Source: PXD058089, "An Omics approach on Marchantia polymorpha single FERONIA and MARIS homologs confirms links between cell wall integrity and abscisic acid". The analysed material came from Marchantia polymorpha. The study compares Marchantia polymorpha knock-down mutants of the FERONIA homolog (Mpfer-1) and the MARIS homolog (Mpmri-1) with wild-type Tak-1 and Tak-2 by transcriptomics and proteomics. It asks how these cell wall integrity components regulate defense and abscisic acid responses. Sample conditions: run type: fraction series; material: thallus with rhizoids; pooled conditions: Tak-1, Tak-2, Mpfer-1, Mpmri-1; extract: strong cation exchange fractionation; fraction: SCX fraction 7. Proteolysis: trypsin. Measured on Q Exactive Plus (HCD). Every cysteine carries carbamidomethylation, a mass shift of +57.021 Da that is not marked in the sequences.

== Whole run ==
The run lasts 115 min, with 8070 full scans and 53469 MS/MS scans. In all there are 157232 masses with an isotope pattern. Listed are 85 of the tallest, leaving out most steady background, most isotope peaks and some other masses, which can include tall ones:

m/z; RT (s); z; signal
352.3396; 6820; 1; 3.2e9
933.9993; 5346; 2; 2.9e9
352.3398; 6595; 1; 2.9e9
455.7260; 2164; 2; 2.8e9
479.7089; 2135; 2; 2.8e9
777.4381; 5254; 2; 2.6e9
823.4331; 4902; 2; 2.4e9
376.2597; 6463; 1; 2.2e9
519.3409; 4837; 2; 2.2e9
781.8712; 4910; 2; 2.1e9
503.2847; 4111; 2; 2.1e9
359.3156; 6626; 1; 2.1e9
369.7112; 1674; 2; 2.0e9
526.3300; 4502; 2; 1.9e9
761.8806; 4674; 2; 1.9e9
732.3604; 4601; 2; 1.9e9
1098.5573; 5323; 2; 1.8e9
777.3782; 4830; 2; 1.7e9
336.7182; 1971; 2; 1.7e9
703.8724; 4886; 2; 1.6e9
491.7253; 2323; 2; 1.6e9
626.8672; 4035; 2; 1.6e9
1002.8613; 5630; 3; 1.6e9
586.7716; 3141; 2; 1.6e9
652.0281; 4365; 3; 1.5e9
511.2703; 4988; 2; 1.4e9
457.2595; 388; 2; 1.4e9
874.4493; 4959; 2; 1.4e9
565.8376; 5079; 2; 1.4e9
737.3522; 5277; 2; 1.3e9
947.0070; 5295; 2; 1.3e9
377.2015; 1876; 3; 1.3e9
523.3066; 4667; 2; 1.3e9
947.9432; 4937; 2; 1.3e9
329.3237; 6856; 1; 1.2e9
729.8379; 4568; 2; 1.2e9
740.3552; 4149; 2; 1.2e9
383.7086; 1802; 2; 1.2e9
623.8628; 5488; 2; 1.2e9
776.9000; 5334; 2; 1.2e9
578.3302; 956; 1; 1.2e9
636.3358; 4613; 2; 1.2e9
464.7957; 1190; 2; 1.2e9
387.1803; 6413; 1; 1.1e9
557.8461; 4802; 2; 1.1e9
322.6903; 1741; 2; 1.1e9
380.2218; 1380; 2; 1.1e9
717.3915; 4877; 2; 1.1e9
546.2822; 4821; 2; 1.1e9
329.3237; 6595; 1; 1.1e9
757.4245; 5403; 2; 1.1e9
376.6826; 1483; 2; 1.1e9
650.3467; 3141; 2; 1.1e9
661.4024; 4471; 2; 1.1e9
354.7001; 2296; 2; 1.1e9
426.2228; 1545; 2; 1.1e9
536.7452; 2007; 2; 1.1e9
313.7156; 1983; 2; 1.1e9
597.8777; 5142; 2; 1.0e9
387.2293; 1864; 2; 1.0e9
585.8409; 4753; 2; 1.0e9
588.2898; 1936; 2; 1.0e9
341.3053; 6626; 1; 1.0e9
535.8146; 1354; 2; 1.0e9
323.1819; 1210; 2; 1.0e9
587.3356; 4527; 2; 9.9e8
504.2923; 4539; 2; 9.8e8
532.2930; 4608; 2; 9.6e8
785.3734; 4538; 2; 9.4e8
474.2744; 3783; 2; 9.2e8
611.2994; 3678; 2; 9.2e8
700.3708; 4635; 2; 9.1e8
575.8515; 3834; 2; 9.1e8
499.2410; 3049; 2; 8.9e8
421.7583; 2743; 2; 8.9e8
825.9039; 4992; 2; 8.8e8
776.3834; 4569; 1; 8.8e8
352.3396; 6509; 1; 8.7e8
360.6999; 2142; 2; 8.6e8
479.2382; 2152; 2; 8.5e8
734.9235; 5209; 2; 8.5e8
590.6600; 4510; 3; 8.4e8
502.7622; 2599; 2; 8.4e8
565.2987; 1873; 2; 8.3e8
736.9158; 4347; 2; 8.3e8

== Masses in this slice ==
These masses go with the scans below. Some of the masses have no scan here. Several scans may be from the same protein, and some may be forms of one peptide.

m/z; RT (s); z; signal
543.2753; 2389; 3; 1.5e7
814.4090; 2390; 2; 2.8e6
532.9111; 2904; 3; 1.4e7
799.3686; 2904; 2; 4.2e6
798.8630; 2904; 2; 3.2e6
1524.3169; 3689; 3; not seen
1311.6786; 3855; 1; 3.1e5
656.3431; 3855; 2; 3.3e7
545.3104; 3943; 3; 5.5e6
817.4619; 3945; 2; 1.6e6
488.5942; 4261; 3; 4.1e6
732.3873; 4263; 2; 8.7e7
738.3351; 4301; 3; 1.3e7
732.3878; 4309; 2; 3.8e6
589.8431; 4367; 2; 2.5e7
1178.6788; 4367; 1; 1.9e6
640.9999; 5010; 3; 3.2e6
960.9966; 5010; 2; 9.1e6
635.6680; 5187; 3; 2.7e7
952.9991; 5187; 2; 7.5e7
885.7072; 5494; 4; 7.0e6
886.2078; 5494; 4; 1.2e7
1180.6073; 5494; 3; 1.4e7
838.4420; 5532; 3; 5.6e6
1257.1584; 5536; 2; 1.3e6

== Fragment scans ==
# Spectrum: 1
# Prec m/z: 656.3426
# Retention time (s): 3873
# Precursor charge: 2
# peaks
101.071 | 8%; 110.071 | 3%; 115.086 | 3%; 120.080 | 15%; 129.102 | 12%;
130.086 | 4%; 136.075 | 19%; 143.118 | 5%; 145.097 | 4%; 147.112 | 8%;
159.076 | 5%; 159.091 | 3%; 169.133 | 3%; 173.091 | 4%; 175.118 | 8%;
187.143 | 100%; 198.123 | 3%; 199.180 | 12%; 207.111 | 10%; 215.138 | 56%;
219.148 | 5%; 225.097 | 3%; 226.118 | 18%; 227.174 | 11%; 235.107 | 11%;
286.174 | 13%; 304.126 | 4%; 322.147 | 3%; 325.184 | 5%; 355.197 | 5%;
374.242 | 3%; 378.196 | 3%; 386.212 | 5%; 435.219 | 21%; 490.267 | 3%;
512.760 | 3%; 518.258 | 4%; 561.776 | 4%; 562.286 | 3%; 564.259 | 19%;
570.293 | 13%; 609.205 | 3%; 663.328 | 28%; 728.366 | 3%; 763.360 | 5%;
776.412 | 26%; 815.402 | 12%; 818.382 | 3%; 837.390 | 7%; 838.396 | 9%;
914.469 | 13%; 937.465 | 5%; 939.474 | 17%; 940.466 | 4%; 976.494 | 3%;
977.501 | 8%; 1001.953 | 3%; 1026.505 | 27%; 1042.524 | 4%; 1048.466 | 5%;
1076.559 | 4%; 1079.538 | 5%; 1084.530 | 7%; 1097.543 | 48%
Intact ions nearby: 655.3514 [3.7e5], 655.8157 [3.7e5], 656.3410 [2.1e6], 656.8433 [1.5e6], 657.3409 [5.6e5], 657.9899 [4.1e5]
Peak annotations:
mz,ion
136.075,imm(Y)
120.080,imm(F)
914.469,y8
570.293,y10 2+
815.402,y7
175.118,y1
101.071,imm(Q)
561.776,y10-NH3 2+
173.091,b2
145.097,a2
1042.524,y9
512.760,y9-H2O 2+
728.366,y6
ID: TAPQVSSYGVFR (confidence 90%)

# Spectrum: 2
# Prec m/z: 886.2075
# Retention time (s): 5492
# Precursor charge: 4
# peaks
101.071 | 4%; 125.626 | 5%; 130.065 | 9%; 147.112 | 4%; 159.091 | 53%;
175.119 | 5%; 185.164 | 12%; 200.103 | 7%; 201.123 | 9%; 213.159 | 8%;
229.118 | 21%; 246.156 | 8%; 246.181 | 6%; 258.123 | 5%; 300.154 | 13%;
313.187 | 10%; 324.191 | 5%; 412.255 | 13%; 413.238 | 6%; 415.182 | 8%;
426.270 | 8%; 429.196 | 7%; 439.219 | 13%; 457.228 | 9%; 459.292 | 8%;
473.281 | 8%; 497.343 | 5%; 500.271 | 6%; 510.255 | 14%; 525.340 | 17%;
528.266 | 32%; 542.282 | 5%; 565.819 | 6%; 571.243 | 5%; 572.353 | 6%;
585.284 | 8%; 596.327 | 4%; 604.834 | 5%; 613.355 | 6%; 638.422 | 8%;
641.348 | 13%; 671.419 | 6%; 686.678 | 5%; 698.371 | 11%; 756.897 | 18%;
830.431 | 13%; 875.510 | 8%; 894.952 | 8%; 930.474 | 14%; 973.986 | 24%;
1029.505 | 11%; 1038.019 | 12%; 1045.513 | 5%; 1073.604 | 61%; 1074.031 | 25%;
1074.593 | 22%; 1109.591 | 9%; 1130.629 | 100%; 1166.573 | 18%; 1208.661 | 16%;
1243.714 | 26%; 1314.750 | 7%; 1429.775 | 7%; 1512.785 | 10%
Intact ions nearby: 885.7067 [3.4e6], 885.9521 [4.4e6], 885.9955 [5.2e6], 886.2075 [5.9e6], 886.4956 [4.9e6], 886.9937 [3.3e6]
Peak annotations:
mz,ion
159.091,imm(W)
973.986,y17 2+
1166.573,y20 2+
756.897,y13 2+
525.340,b6
1208.661,b13
830.431,y14 2+
412.255,b5
1038.019,y18 2+
185.164,a2
1029.505,y18-NH3 2+
313.187,NVV internal
1512.785,y13
1109.591,b12
638.422,b7
894.952,y15 2+
213.159,b2
459.292,y4
200.103,GAA internal
246.181,y2
497.343,a6
1045.513,y9
101.071,imm(Q)
147.112,y1
ID: LVGAAIIGQDGNVWAQSAEFPELKDNEIDNVVK selected as M+2 (confidence 99%)

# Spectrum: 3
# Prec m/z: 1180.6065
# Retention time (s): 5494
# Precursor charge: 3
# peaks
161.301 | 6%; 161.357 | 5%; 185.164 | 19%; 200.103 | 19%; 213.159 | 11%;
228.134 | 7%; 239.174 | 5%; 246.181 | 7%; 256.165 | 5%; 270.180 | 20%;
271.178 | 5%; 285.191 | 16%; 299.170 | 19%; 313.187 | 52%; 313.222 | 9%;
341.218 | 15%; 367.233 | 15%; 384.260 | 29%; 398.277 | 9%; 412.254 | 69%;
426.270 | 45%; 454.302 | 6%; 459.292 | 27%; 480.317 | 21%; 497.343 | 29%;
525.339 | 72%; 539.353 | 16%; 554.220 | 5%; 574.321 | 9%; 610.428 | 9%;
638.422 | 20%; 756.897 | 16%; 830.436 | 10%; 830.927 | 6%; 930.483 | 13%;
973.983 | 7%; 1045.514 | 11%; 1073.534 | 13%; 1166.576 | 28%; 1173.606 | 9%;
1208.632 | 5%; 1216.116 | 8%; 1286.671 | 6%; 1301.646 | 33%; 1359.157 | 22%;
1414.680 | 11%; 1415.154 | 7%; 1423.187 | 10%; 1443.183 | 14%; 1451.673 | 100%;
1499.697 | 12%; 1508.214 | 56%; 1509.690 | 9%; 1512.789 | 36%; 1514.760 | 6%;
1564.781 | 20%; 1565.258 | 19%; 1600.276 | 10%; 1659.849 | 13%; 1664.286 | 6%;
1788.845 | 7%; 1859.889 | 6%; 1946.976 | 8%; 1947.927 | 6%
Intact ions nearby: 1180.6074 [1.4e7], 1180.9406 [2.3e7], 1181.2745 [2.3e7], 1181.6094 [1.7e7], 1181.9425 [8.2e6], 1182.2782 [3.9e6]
Peak annotations:
mz,ion
1451.673,y26 2+
525.339,b6
412.254,b5
1508.214,y27 2+
313.187,NVV internal
1512.789,y13
1301.646,y23 2+
497.343,a6
384.260,a5
1166.576,y20 2+
459.292,y4
1359.157,y24 2+
1564.781,y28 2+
270.180,b3
638.422,b7
200.103,AQ internal
185.164,a2
299.170,IGQ internal
756.897,y13 2+
341.218,b4
1443.183,y26-NH3 2+
1659.849,y14
1073.534,y19 2+
930.483,y8
1499.697,y27-NH3 2+
1045.514,y9
213.159,b2
1414.680,y25-NH3 2+
830.436,y14 2+
1423.187,y25 2+
1600.276,y29 2+
1173.606,y10
313.222,a4
574.321,y5
610.428,a7
1216.116,y21 2+
1946.976,y17
973.983,y17 2+
246.181,y2
228.134,VGA internal
1286.671,y11
256.165,AAI internal
ID: LVGAAIIGQDGNVWAQSAEFPELKDNEIDNVVK (confidence 99%)

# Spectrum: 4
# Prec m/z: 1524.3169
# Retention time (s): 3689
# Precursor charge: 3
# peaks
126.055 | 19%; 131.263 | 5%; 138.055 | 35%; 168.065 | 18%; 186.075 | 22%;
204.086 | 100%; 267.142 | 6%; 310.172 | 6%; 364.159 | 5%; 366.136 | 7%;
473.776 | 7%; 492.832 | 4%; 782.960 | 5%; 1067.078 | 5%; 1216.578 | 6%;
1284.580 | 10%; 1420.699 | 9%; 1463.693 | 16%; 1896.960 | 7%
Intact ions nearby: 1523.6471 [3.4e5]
Peak annotations: nothing assigned
ID: unknown

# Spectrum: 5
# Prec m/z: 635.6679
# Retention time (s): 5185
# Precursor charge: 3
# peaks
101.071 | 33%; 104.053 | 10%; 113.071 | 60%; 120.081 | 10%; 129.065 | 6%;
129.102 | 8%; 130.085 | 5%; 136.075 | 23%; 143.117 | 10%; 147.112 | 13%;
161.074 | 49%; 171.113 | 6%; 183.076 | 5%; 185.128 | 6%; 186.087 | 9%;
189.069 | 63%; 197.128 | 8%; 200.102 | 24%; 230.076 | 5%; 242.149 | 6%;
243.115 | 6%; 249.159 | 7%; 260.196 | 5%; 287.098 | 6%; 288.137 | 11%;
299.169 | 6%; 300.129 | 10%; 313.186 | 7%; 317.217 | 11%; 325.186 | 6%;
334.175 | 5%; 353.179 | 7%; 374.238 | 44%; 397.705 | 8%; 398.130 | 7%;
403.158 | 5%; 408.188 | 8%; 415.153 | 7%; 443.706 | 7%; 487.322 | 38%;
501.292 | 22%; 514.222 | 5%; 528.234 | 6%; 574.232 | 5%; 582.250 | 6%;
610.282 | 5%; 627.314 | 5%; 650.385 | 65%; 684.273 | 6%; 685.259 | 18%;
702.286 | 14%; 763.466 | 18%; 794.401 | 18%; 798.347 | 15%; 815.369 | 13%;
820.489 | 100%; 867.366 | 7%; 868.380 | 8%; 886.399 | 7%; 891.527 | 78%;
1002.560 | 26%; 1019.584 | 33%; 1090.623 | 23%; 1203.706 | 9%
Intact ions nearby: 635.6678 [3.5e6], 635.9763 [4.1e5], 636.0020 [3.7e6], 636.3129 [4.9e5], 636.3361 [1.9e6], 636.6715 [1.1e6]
Peak annotations:
mz,ion
820.489,y8
891.527,y9
650.385,y6
189.069,b2
161.074,a2
374.238,y4
487.322,y5
1019.584,y10
101.071,imm(Q)
1002.560,y10-NH3
200.102,AQ internal
136.075,imm(Y)
1090.623,y11
763.466,y7
685.259,b7-NH3
798.347,b8-NH3
702.286,b7
815.369,b8
147.112,y1
288.137,b3
317.217,y3
143.117,GL-CO internal
300.129,NGQ internal
104.053,imm(M)
1203.706,y12
186.087,GQ internal
129.102,y1-H2O
313.186,QLA internal
415.153,DNGQ internal
886.399,b9
171.113,GL internal
129.065,AG internal
287.098,DNG internal
185.128,LA internal
299.169,GQL internal
242.149,QL internal
684.273,b7-H2O
334.175,GLY internal
574.232,b6
230.076,DN internal
260.196,y2
130.085,y1-NH3
ID: GMVDNGQLAQAGLYLGGLK (confidence 99%)

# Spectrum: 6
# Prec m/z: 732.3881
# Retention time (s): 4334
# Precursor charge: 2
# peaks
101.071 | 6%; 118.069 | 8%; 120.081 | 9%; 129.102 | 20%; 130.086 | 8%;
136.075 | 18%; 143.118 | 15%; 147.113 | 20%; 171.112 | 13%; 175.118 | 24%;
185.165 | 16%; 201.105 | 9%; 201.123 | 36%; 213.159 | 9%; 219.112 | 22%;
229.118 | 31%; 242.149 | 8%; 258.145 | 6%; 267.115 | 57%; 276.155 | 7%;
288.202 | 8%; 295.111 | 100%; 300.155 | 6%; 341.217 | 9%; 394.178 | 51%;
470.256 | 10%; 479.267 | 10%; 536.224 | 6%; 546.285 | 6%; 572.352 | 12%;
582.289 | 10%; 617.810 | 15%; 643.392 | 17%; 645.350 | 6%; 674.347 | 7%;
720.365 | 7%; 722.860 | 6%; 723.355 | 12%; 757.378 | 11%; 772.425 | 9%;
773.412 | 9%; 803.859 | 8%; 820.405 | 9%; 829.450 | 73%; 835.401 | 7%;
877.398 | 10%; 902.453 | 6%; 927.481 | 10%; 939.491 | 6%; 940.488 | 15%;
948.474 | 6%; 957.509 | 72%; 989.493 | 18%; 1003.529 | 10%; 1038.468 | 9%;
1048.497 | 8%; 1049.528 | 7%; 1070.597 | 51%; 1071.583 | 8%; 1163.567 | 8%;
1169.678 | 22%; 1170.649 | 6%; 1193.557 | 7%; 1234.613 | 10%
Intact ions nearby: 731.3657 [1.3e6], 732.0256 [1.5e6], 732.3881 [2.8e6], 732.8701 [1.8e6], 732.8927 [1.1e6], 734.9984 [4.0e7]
Peak annotations:
mz,ion
295.111,b2
829.450,y8
957.509,y9
267.115,a2
1070.597,y10
394.178,b3
175.118,y1
136.075,imm(Y)
643.392,y6
185.165,VI-CO internal
940.488,y9-NH3
572.352,y5
470.256,y9-H2O 2+
213.159,VI internal
341.217,VIQ internal
772.425,y7
288.202,y2
242.149,IQ internal
101.071,imm(Q)
939.491,y9-H2O
ID: YMVIQGEAGQVIR (confidence 99%)

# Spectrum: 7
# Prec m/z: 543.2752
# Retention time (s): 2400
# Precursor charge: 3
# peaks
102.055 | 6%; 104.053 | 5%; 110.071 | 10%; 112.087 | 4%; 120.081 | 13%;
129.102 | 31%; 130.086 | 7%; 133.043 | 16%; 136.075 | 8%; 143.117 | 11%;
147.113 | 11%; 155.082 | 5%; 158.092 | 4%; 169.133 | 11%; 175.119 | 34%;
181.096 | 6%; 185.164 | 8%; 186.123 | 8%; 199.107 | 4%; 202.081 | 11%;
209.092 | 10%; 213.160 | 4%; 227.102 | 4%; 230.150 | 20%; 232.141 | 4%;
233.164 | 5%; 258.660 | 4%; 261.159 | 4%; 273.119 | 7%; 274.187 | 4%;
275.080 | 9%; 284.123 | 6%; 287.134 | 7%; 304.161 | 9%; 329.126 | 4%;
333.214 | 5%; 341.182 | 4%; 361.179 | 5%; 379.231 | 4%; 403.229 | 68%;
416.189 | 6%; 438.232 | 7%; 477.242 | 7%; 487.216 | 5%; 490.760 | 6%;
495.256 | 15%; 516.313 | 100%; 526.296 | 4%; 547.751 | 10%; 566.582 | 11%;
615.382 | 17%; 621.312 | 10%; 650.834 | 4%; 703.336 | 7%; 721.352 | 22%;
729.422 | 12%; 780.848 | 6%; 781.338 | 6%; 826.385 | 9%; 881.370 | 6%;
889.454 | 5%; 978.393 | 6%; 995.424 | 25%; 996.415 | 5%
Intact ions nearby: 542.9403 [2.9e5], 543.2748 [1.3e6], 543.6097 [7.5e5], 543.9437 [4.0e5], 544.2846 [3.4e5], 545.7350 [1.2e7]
Peak annotations:
mz,ion
516.313,y4
403.229,y3
175.119,y1
995.424,b9-H2O
721.352,b7-H2O
230.150,TK internal
615.382,y5
133.043,imm(C(cam))
495.256,b5-H2O
729.422,y6
547.751,b10-H2O 2+
209.092,b2-H2O
304.161,y2
275.080,CN internal
186.123,KG internal
185.164,VI-CO internal
438.232,b4-H2O
287.134,y2-NH3
284.123,GPE internal
102.055,a1
361.179,b7-H2O 2+
996.415,b9-NH3
889.454,y7
155.082,GP internal
199.107,a2
213.160,VI internal
650.834,y11 2+
158.092,y1-NH3
112.087,imm(R-NH3)
258.660,y4 2+
227.102,b2
ID: EPTKGPECNVIVER (confidence 99%)

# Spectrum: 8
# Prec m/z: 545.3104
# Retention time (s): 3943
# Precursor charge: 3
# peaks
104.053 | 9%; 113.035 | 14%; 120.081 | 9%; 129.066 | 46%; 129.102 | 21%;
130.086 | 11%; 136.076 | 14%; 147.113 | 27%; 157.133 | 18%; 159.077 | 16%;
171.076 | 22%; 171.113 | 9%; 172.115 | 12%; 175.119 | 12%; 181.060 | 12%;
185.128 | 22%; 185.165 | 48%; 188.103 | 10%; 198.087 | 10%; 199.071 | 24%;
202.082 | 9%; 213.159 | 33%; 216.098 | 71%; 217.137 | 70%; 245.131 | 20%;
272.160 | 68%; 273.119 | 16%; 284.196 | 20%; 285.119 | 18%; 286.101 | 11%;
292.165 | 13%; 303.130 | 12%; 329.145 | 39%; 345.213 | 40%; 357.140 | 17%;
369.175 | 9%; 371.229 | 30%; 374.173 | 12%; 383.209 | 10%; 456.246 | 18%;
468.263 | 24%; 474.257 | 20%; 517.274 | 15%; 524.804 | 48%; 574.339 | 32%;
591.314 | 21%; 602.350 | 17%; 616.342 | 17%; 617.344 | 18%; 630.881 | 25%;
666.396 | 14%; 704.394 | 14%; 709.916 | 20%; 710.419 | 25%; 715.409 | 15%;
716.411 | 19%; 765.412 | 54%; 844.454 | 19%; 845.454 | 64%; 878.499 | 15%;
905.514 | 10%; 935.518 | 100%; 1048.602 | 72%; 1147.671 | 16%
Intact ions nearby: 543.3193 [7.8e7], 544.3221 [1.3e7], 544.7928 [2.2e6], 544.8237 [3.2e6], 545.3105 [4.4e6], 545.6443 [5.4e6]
Peak annotations:
mz,ion
935.518,y8
1048.602,y9
216.098,b2
272.160,SAL internal
765.412,y6
524.804,y9 2+
185.165,LV-CO internal
345.213,y3
213.159,LV internal
574.339,y10 2+
371.229,SALV internal
147.113,y1
710.419,y13 2+ iso1
630.881,y11 2+
199.071,b2-NH3
468.263,y8 2+
185.128,AL internal
129.102,y1-H2O
474.257,y4
709.916,y13 2+
284.196,ALV internal
157.133,AL-CO internal
456.246,y4-H2O
285.119,b3-H2O
602.350,y5
357.140,b4-NH3
1147.671,y10
273.119,NSA internal
159.077,SA internal
878.499,y7
136.076,imm(Y)
666.396,y12 2+
292.165,YK internal
303.130,b3
130.086,y1-NH3
286.101,b3-NH3
383.209,y6 2+
188.103,a2
198.087,b2-H2O
171.113,IG internal
202.082,NS internal
ID: TNSALVIGIYKEPTK (confidence 99%)

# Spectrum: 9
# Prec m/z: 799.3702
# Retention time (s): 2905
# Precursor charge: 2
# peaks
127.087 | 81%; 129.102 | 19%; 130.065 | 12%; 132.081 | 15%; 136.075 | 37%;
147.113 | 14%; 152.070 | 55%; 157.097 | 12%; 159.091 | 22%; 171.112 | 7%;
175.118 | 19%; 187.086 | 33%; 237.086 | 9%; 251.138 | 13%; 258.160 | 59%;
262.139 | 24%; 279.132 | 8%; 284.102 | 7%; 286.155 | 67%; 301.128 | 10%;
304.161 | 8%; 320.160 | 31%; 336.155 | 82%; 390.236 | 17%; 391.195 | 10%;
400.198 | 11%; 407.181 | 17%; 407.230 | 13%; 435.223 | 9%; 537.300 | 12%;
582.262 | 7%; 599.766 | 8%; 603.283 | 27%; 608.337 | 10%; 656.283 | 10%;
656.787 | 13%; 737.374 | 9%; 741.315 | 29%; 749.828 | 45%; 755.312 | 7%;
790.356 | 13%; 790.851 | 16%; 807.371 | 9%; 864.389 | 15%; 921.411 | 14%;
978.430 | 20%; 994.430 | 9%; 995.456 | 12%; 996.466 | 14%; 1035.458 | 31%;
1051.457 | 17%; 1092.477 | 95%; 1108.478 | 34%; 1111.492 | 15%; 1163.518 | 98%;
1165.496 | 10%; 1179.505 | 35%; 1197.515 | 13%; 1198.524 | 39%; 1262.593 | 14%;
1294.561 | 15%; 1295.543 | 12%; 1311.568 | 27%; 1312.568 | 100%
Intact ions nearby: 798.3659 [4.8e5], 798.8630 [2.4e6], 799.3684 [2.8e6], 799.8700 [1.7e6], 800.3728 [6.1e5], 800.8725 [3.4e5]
Peak annotations:
mz,ion
1312.568,y11 iso1
1092.477,y9-H2O
286.155,b2
258.160,a2
1198.524,y10 iso1
1179.505,y10-H2O
1311.568,y11
262.139,y2
159.091,imm(W)
978.430,y8-NH3
129.102,y1-H2O
390.236,y3
790.851,precursor-NH3 2+ iso1
1294.561,y11-NH3
996.466,y8 iso1
147.113,y1
1197.515,y10
790.356,precursor-NH3 2+
656.787,y11 2+ iso1
995.456,y8
537.300,y4
400.198,b3
656.283,y11 2+
608.337,y5
391.195,FKD internal
737.374,y6
ID: VWNSDEEEAFKDK selected as M+1 (confidence 90%)

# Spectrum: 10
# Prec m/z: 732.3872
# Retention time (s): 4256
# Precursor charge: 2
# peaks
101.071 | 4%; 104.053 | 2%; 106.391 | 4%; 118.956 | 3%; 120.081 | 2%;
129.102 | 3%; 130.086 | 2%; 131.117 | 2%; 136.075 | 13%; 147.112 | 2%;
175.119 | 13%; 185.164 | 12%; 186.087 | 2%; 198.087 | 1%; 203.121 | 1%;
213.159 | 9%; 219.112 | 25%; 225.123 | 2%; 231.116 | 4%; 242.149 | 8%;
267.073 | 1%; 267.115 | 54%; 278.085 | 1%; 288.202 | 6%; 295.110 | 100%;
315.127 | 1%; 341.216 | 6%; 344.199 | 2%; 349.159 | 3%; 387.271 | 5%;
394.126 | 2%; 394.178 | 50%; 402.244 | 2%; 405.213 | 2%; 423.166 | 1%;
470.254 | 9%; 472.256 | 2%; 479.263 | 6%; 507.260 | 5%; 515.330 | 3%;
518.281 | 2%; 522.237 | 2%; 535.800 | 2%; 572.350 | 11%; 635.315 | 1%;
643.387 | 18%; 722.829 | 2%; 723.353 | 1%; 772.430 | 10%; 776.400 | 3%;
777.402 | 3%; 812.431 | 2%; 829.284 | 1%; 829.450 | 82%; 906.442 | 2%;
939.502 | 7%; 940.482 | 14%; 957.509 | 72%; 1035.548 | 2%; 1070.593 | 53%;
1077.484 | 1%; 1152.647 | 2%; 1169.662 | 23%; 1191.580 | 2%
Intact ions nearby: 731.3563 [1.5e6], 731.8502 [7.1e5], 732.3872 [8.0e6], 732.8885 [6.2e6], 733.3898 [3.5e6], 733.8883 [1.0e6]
Same precursor as scan 6. The peaks in common include scan 6's y1, y2, y5, y6, y7, y8, y9 and y10.
Peak annotations:
mz,ion
295.110,b2
829.450,y8
957.509,y9
267.115,a2
1070.593,y10
394.178,b3
1169.662,y11
643.387,y6
940.482,y9-NH3
175.119,y1
136.075,imm(Y)
185.164,VI-CO internal
572.350,y5
772.430,y7
213.159,VI internal
470.254,y9-H2O 2+
242.149,IQ internal
939.502,y9-H2O
479.263,y9 2+
341.216,VIQ internal
288.202,y2
507.260,b4
387.271,y3
101.071,imm(Q)
231.116,MV internal
515.330,y4
344.199,MVI internal
104.053,imm(M)
186.087,QG internal
535.800,y10 2+
472.256,MVIQ internal
812.431,y8-NH3
315.127,QGE internal
635.315,b5
203.121,MV-CO internal
ID: YMVIQGEAGQVIR (confidence 99%)

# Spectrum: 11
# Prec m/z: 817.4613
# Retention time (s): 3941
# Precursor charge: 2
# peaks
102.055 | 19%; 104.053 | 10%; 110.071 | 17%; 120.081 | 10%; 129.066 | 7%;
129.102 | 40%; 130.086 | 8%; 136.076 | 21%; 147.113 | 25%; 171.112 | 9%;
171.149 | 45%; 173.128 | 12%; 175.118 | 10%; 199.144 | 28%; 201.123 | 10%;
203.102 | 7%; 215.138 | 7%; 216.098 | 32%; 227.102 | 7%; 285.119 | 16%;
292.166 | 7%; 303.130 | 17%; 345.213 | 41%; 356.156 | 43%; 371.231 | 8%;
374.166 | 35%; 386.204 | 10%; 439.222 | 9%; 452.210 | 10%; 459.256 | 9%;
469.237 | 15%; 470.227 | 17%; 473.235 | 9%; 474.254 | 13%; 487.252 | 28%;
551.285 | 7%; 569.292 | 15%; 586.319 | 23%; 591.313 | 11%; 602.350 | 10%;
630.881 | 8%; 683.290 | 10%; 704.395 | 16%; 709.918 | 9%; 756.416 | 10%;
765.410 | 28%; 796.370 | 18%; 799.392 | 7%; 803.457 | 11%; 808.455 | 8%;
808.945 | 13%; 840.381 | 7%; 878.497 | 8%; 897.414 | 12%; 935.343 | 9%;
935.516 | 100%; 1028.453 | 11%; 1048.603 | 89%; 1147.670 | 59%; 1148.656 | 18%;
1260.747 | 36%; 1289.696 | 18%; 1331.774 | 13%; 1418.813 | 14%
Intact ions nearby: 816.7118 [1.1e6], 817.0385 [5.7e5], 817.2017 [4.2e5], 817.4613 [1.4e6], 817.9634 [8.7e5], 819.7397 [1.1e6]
Same neutral mass as scan 8, in a different charge state and at about the same time. The peaks in common include that scan's y5, y6, y7, y8, y9, y10, y11 2+ and y13 2+.
Peak annotations:
mz,ion
935.516,y8
1048.603,y9
1147.670,y10
356.156,b4-H2O
345.213,y3
129.102,y1-H2O
1260.747,y11
374.166,b4
216.098,b2
487.252,b5
765.410,y6
147.113,y1
586.319,b6
136.076,imm(Y)
102.055,imm(E)
1289.696,b12
470.227,b5-NH3
303.130,b3
285.119,b3-H2O
469.237,b5-H2O
569.292,b6-NH3
1418.813,y13
474.254,y4
808.945,precursor-NH3 2+
602.350,y5
386.204,NSAL internal
756.416,b8
171.112,IG internal
709.918,y13 2+
459.256,y8-H2O 2+
808.455,precursor-H2O 2+
130.086,y1-NH3
878.497,y7
630.881,y11 2+
371.231,SALV internal
292.166,YK internal
227.102,EP internal
ID: TNSALVIGIYKEPTK (confidence 99%)

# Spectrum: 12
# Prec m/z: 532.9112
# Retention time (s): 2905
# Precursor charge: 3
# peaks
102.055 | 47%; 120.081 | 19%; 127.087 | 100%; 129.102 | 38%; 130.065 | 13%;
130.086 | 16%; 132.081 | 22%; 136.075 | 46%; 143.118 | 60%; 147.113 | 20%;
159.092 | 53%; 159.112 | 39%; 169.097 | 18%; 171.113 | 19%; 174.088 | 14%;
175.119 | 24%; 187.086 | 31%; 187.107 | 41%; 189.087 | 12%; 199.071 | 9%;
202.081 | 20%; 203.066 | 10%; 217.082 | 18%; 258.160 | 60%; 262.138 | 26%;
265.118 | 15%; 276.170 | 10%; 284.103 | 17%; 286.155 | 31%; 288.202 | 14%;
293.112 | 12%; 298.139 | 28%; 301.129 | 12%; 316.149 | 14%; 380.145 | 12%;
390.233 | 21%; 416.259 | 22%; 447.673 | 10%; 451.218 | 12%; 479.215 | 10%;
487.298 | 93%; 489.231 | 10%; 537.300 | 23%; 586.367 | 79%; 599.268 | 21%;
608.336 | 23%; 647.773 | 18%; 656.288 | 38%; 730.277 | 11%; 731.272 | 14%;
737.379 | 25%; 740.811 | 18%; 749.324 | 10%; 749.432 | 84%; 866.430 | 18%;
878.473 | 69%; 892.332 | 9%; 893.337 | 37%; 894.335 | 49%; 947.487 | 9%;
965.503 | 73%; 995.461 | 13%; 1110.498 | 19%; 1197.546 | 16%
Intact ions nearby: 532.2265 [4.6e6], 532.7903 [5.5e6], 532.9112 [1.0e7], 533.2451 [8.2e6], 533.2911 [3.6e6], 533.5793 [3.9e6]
Peak annotations:
mz,ion
258.160,a2
159.092,imm(W)
102.055,imm(E)
187.107,y3-NH3 2+
129.102,y1-H2O
656.288,y11 2+
286.155,b2
262.138,y2
737.379,y6
537.300,y4
608.336,y5
599.268,y10 2+
390.233,y3
147.113,y1
1110.498,y9
120.081,imm(F)
866.430,y7
647.773,y11-NH3 2+
740.811,y12-NH3 2+
130.086,y1-NH3
1197.546,y10
995.461,y8
749.324,y12 2+
489.231,y8-H2O 2+
ID: VWNSDEEEAFKDK (confidence 99%)
Likely interfering peptide: VSEYVAQLR [z=2] - y1 175.119, y2 288.202, b3 316.149, y3 416.259, b4 479.215, y4 487.298, y5 586.367, y6 749.432, y7 878.473, y8 965.503

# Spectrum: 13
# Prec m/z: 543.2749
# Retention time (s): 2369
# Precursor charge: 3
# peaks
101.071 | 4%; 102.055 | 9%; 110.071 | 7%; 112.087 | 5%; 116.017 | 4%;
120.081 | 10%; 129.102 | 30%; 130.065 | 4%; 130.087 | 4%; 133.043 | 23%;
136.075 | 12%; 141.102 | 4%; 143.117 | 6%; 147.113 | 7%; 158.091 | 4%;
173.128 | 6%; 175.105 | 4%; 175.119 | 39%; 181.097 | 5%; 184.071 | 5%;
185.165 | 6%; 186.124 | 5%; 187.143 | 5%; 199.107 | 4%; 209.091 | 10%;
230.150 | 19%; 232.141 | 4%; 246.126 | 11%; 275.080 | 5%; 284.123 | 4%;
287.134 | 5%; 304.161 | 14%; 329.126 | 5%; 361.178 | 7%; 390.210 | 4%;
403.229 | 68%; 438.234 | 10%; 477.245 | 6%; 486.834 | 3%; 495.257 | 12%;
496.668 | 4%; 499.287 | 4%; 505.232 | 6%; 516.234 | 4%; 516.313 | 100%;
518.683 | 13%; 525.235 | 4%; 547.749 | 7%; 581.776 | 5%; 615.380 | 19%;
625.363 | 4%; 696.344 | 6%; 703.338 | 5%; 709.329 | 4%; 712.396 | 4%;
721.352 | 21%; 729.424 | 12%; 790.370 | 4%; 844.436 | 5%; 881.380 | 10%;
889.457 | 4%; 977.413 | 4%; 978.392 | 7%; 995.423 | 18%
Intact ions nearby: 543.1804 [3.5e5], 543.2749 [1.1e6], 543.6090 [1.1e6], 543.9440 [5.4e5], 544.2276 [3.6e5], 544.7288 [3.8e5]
The same precursor as scan 7. Recurring here: scan 7's y1, y2, y3, y4, y5, y6 and y7.
Peak annotations:
mz,ion
516.313,y4
403.229,y3
175.119,y1
133.043,imm(C(cam))
721.352,b7-H2O
230.150,TK internal
615.380,y5
995.423,b9-H2O
304.161,y2
495.257,b5-H2O
729.424,y6
438.234,b4-H2O
209.091,b2-H2O
881.380,b8-H2O
102.055,a1
547.749,b10-H2O 2+
361.178,b7-H2O 2+
287.134,y2-NH3
186.124,KG internal
275.080,CN internal
112.087,imm(R-NH3)
284.123,GPE internal
199.107,a2
712.396,y6-NH3
499.287,y4-NH3
158.091,y1-NH3
889.457,y7
ID: EPTKGPECNVIVER (confidence 99%)

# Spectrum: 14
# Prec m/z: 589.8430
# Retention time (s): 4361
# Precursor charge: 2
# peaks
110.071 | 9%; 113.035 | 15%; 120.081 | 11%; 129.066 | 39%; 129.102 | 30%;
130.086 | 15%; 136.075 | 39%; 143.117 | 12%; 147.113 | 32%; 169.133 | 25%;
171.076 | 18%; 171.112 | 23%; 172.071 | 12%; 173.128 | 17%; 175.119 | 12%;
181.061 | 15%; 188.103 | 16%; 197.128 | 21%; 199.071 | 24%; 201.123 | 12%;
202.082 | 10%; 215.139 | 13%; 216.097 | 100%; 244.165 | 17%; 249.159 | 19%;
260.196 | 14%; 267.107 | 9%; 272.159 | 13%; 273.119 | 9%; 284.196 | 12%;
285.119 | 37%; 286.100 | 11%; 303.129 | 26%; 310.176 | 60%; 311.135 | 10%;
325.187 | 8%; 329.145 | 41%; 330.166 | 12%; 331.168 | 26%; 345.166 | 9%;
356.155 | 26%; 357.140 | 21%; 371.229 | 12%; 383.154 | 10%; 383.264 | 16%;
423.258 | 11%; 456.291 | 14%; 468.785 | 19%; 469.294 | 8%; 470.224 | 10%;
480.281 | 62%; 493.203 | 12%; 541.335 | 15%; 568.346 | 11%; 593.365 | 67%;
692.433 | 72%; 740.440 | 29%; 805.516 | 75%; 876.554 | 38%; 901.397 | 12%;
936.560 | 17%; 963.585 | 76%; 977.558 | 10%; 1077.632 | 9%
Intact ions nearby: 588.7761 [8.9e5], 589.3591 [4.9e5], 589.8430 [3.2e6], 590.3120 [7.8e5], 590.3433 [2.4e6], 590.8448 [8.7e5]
Compared with scan 11, the neutral mass is about 455.24 Da lighter. Shared peaks include scan 11's b2, b3 and y1. Moved by the same mass: that scan's y6 to 310.176 (y2 here), y7 to 423.258 (y3 here), y8 to 480.281 (y4 here), y9 to 593.365 (y5 here), y10 to 692.433 (y6 here).
Peak annotations:
mz,ion
216.097,b2
963.585,y9
805.516,y7
692.433,y6
593.365,y5
480.281,y4
310.176,y2
136.075,imm(Y)
876.554,y8
285.119,b3-H2O
147.113,y1
129.102,y1-H2O
303.129,b3
356.155,b4-H2O
199.071,b2-NH3
171.112,IG internal
357.140,b4-NH3
188.103,a2
383.264,LVIG internal
130.086,y1-NH3
272.159,SAL internal
284.196,ALV internal
143.117,IG-CO internal
371.229,SALV internal
423.258,y3
286.100,b3-NH3
202.082,NS internal
470.224,b5-NH3
273.119,NSA internal
1077.632,y10
ID: TNSALVIGIYK (confidence 99%)

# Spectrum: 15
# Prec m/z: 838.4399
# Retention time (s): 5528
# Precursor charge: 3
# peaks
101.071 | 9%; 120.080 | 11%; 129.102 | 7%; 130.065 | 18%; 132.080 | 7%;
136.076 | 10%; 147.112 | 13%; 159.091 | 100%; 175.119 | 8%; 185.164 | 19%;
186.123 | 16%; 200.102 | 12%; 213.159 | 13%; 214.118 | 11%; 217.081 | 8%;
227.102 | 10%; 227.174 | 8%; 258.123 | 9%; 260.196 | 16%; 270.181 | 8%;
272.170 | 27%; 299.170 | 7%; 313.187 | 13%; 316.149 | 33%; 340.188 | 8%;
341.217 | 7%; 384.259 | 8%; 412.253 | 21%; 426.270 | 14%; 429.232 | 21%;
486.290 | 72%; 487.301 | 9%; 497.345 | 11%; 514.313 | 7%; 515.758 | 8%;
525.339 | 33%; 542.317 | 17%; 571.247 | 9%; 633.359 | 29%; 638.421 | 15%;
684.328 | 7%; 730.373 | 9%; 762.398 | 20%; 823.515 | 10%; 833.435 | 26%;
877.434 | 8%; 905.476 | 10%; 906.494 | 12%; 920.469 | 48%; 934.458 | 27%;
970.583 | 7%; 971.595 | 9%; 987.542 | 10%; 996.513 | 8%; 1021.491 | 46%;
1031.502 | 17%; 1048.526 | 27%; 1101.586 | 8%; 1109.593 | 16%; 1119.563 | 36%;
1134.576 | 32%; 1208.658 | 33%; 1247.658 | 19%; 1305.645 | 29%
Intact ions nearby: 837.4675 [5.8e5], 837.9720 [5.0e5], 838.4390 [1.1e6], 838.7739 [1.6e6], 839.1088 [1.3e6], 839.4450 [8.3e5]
Compared with scan 3, the neutral mass is about 1026.50 Da lighter. Recurring here: that scan's b2, b3, b4, b5, b6 and b7. Shifted by that mass: that scan's y13 to 486.290 (y4 here), y14 to 633.359 (y5 here), y17 to 920.469 (y8 here).
Peak annotations:
mz,ion
159.091,imm(W)
486.290,y4
920.469,y8
1119.563,y10
1208.658,b13
525.339,b6
633.359,y5
1305.645,y11
1048.526,y9
833.435,y7
412.253,b5
762.398,y6
185.164,a2
1031.502,y9-NH3
186.123,NV-CO internal
1109.593,b12
260.196,y2
638.421,b7
313.187,GAAI internal
213.159,b2
147.112,y1
200.102,AQ internal
120.080,imm(F)
214.118,NV internal
497.345,a6
227.102,PE internal
101.071,imm(Q)
258.123,WA internal
227.174,II internal
384.259,a5
515.758,y9-H2O 2+
270.181,b3
340.188,PEL internal
341.217,b4
299.170,IGQ internal
129.102,y1-H2O
ID: LVGAAIIGQDGNVWAQSAEFPELK (confidence 99%)

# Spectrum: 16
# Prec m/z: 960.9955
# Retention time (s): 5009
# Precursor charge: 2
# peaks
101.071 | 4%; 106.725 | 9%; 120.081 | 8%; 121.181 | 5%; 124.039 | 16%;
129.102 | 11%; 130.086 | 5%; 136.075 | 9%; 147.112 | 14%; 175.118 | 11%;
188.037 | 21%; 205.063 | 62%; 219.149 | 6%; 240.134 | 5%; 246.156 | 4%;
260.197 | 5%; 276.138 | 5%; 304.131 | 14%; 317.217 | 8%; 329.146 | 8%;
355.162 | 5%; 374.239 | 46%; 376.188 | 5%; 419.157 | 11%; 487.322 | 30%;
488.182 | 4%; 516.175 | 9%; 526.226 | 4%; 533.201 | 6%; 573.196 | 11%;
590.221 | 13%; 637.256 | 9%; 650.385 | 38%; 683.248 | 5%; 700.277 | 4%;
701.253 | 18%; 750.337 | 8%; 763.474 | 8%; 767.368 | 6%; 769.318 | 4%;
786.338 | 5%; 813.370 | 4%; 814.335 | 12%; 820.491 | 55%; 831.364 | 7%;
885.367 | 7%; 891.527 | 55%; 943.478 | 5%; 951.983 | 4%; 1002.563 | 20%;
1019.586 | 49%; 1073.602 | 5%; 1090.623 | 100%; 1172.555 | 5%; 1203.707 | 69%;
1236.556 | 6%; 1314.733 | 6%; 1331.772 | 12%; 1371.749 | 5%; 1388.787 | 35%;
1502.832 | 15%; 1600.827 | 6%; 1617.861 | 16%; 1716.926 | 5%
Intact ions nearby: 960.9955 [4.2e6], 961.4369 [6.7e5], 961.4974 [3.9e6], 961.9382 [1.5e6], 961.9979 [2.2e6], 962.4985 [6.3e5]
Against scan 5, the neutral mass is about 15.99 Da heavier. The peaks in common include scan 5's y5, y6, y7, y8, y9, y10, y11 and y12. Shifted by that mass: scan 5's b2 to 205.063, b3 to 304.131, b6 to 590.221, b8 to 831.364.
Peak annotations:
mz,ion
1090.623,y11
1203.707,y12
205.063,b2
820.491,y8
891.527,y9
1019.586,y10
374.239,y4
650.385,y6
1388.787,y14
487.322,y5
1002.563,y10-NH3
701.253,b7-NH3
1617.861,y16
1502.832,y15
304.131,b3
147.112,y1
590.221,b6
1331.772,y13
814.335,b8-NH3
129.102,y1-H2O
419.157,b4
573.196,b6-NH3
136.075,imm(Y)
516.175,b5-NH3
317.217,y3
763.474,y7
329.146,VDN internal
831.364,b8
885.367,b9-NH3
533.201,b5
1314.733,y13-NH3
1600.827,y16-NH3
767.368,b8-CH4SO
1371.749,y14-NH3
355.162,b4-CH4SO
130.086,y1-NH3
1073.602,y11-NH3
276.138,a3
1716.926,y17
260.197,y2
240.134,b3-CH4SO
951.983,precursor-H2O 2+
101.071,imm(Q)
526.226,b6-CH4SO
700.277,b7-H2O
ID: GM(ox)VDNGQLAQAGLYLGGLK (confidence 99%)

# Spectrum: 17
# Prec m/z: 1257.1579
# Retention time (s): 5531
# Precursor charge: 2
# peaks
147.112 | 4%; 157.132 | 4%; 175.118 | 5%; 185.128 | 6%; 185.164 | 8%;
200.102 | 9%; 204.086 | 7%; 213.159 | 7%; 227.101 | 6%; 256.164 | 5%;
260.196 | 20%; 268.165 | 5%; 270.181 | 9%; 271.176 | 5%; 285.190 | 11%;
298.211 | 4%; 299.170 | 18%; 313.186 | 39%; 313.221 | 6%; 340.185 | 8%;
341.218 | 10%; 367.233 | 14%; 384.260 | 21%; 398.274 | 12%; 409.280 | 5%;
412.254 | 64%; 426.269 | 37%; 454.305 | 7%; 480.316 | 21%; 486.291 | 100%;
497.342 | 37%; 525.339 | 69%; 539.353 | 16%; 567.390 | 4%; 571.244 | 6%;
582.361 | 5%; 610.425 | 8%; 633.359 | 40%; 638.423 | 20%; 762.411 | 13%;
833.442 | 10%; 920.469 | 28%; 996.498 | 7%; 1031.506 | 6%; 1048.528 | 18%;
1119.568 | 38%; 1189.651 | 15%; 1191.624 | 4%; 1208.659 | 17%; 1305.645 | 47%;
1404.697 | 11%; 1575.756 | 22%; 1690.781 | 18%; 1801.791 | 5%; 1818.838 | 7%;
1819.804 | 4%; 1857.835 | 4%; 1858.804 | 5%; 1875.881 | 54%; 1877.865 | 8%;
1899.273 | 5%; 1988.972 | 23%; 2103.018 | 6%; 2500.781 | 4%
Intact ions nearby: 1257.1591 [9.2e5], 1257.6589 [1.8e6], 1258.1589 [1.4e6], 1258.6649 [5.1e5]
The same neutral mass as scan 15, in a different charge state and at about the same time. Shared peaks include that scan's y2, y4, y5, y7, y8, y9, y10 and y11.
Peak annotations:
mz,ion
486.291,y4
525.339,b6
412.254,b5
1875.881,y17
1305.645,y11
633.359,y5
313.186,GAAI internal
1119.568,y10
497.342,a6
920.469,y8
1988.972,y18
384.260,a5
638.423,b7
260.196,y2
1048.528,y9
299.170,IGQ internal
1208.659,b13
341.218,b4
833.442,y7
270.181,b3
200.102,AQ internal
185.164,a2
610.425,a7
340.185,PEL internal
213.159,b2
227.101,PE internal
1031.506,y9-NH3
185.128,AI internal
313.221,a4
256.164,AAI internal
1191.624,b13-NH3
147.112,y1
298.211,AII internal
157.132,AI-CO internal
ID: LVGAAIIGQDGNVWAQSAEFPELK (confidence 99%)

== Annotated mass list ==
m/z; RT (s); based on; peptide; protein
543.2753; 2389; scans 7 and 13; EPTKGPECNVIVER; Profilin (A0A2R6XIL1)
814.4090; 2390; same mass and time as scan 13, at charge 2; EPTKGPECNVIVER; Profilin (A0A2R6XIL1)
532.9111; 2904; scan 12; VWNSDEEEAFKDK; methylcrotonoyl-CoA carboxylase (A0AAF6BZM1)
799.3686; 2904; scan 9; VWNSDEEEAFKDK selected as M+1; methylcrotonoyl-CoA carboxylase (A0AAF6BZM1)
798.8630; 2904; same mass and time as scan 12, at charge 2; VWNSDEEEAFKDK; methylcrotonoyl-CoA carboxylase (A0AAF6BZM1)
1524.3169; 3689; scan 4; unassigned; -
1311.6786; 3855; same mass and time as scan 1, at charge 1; TAPQVSSYGVFR; methylcrotonoyl-CoA carboxylase (A0AAF6BZM1)
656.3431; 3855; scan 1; TAPQVSSYGVFR; methylcrotonoyl-CoA carboxylase (A0AAF6BZM1)
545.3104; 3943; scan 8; TNSALVIGIYKEPTK; Profilin (A0A2R6XIL1)
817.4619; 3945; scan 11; TNSALVIGIYKEPTK; Profilin (A0A2R6XIL1)
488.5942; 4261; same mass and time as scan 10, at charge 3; YMVIQGEAGQVIR; Profilin (A0A2R6XIL1)
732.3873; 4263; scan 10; YMVIQGEAGQVIR; Profilin (A0A2R6XIL1)
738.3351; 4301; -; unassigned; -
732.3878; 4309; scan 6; YMVIQGEAGQVIR; Profilin (A0A2R6XIL1)
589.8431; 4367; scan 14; TNSALVIGIYK; Profilin (A0A2R6XIL1)
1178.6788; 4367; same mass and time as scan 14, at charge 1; TNSALVIGIYK; Profilin (A0A2R6XIL1)
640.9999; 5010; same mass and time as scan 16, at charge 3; GM(ox)VDNGQLAQAGLYLGGLK; Profilin (A0A2R6XIL1)
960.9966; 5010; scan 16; GM(ox)VDNGQLAQAGLYLGGLK; Profilin (A0A2R6XIL1)
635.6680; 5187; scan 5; GMVDNGQLAQAGLYLGGLK; Profilin (A0A2R6XIL1)
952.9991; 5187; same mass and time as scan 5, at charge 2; GMVDNGQLAQAGLYLGGLK; Profilin (A0A2R6XIL1)
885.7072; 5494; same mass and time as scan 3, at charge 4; LVGAAIIGQDGNVWAQSAEFPELKDNEIDNVVK; Profilin (A0A2R6XIL1)
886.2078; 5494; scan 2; LVGAAIIGQDGNVWAQSAEFPELKDNEIDNVVK selected as M+2; Profilin (A0A2R6XIL1)
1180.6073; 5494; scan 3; LVGAAIIGQDGNVWAQSAEFPELKDNEIDNVVK; Profilin (A0A2R6XIL1)
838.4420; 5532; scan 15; LVGAAIIGQDGNVWAQSAEFPELK; Profilin (A0A2R6XIL1)
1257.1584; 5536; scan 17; LVGAAIIGQDGNVWAQSAEFPELK; Profilin (A0A2R6XIL1)

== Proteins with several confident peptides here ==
- Scans 1, 9 and 12: 2 peptides of methylcrotonoyl-CoA carboxylase (Mp_7g14650, A0AAF6BZM1). These scans cover residues 624-636 and 679-690 of its 691 residues.
- Scans 2, 3, 5, 6, 7, 8, 10, 11, 13, 14, 15, 16 and 17: 7 peptides of Profilin (MARPO_0013s0121, A0A2R6XIL1). These scans cover residues 21-85 and 98-122 of its 132 residues.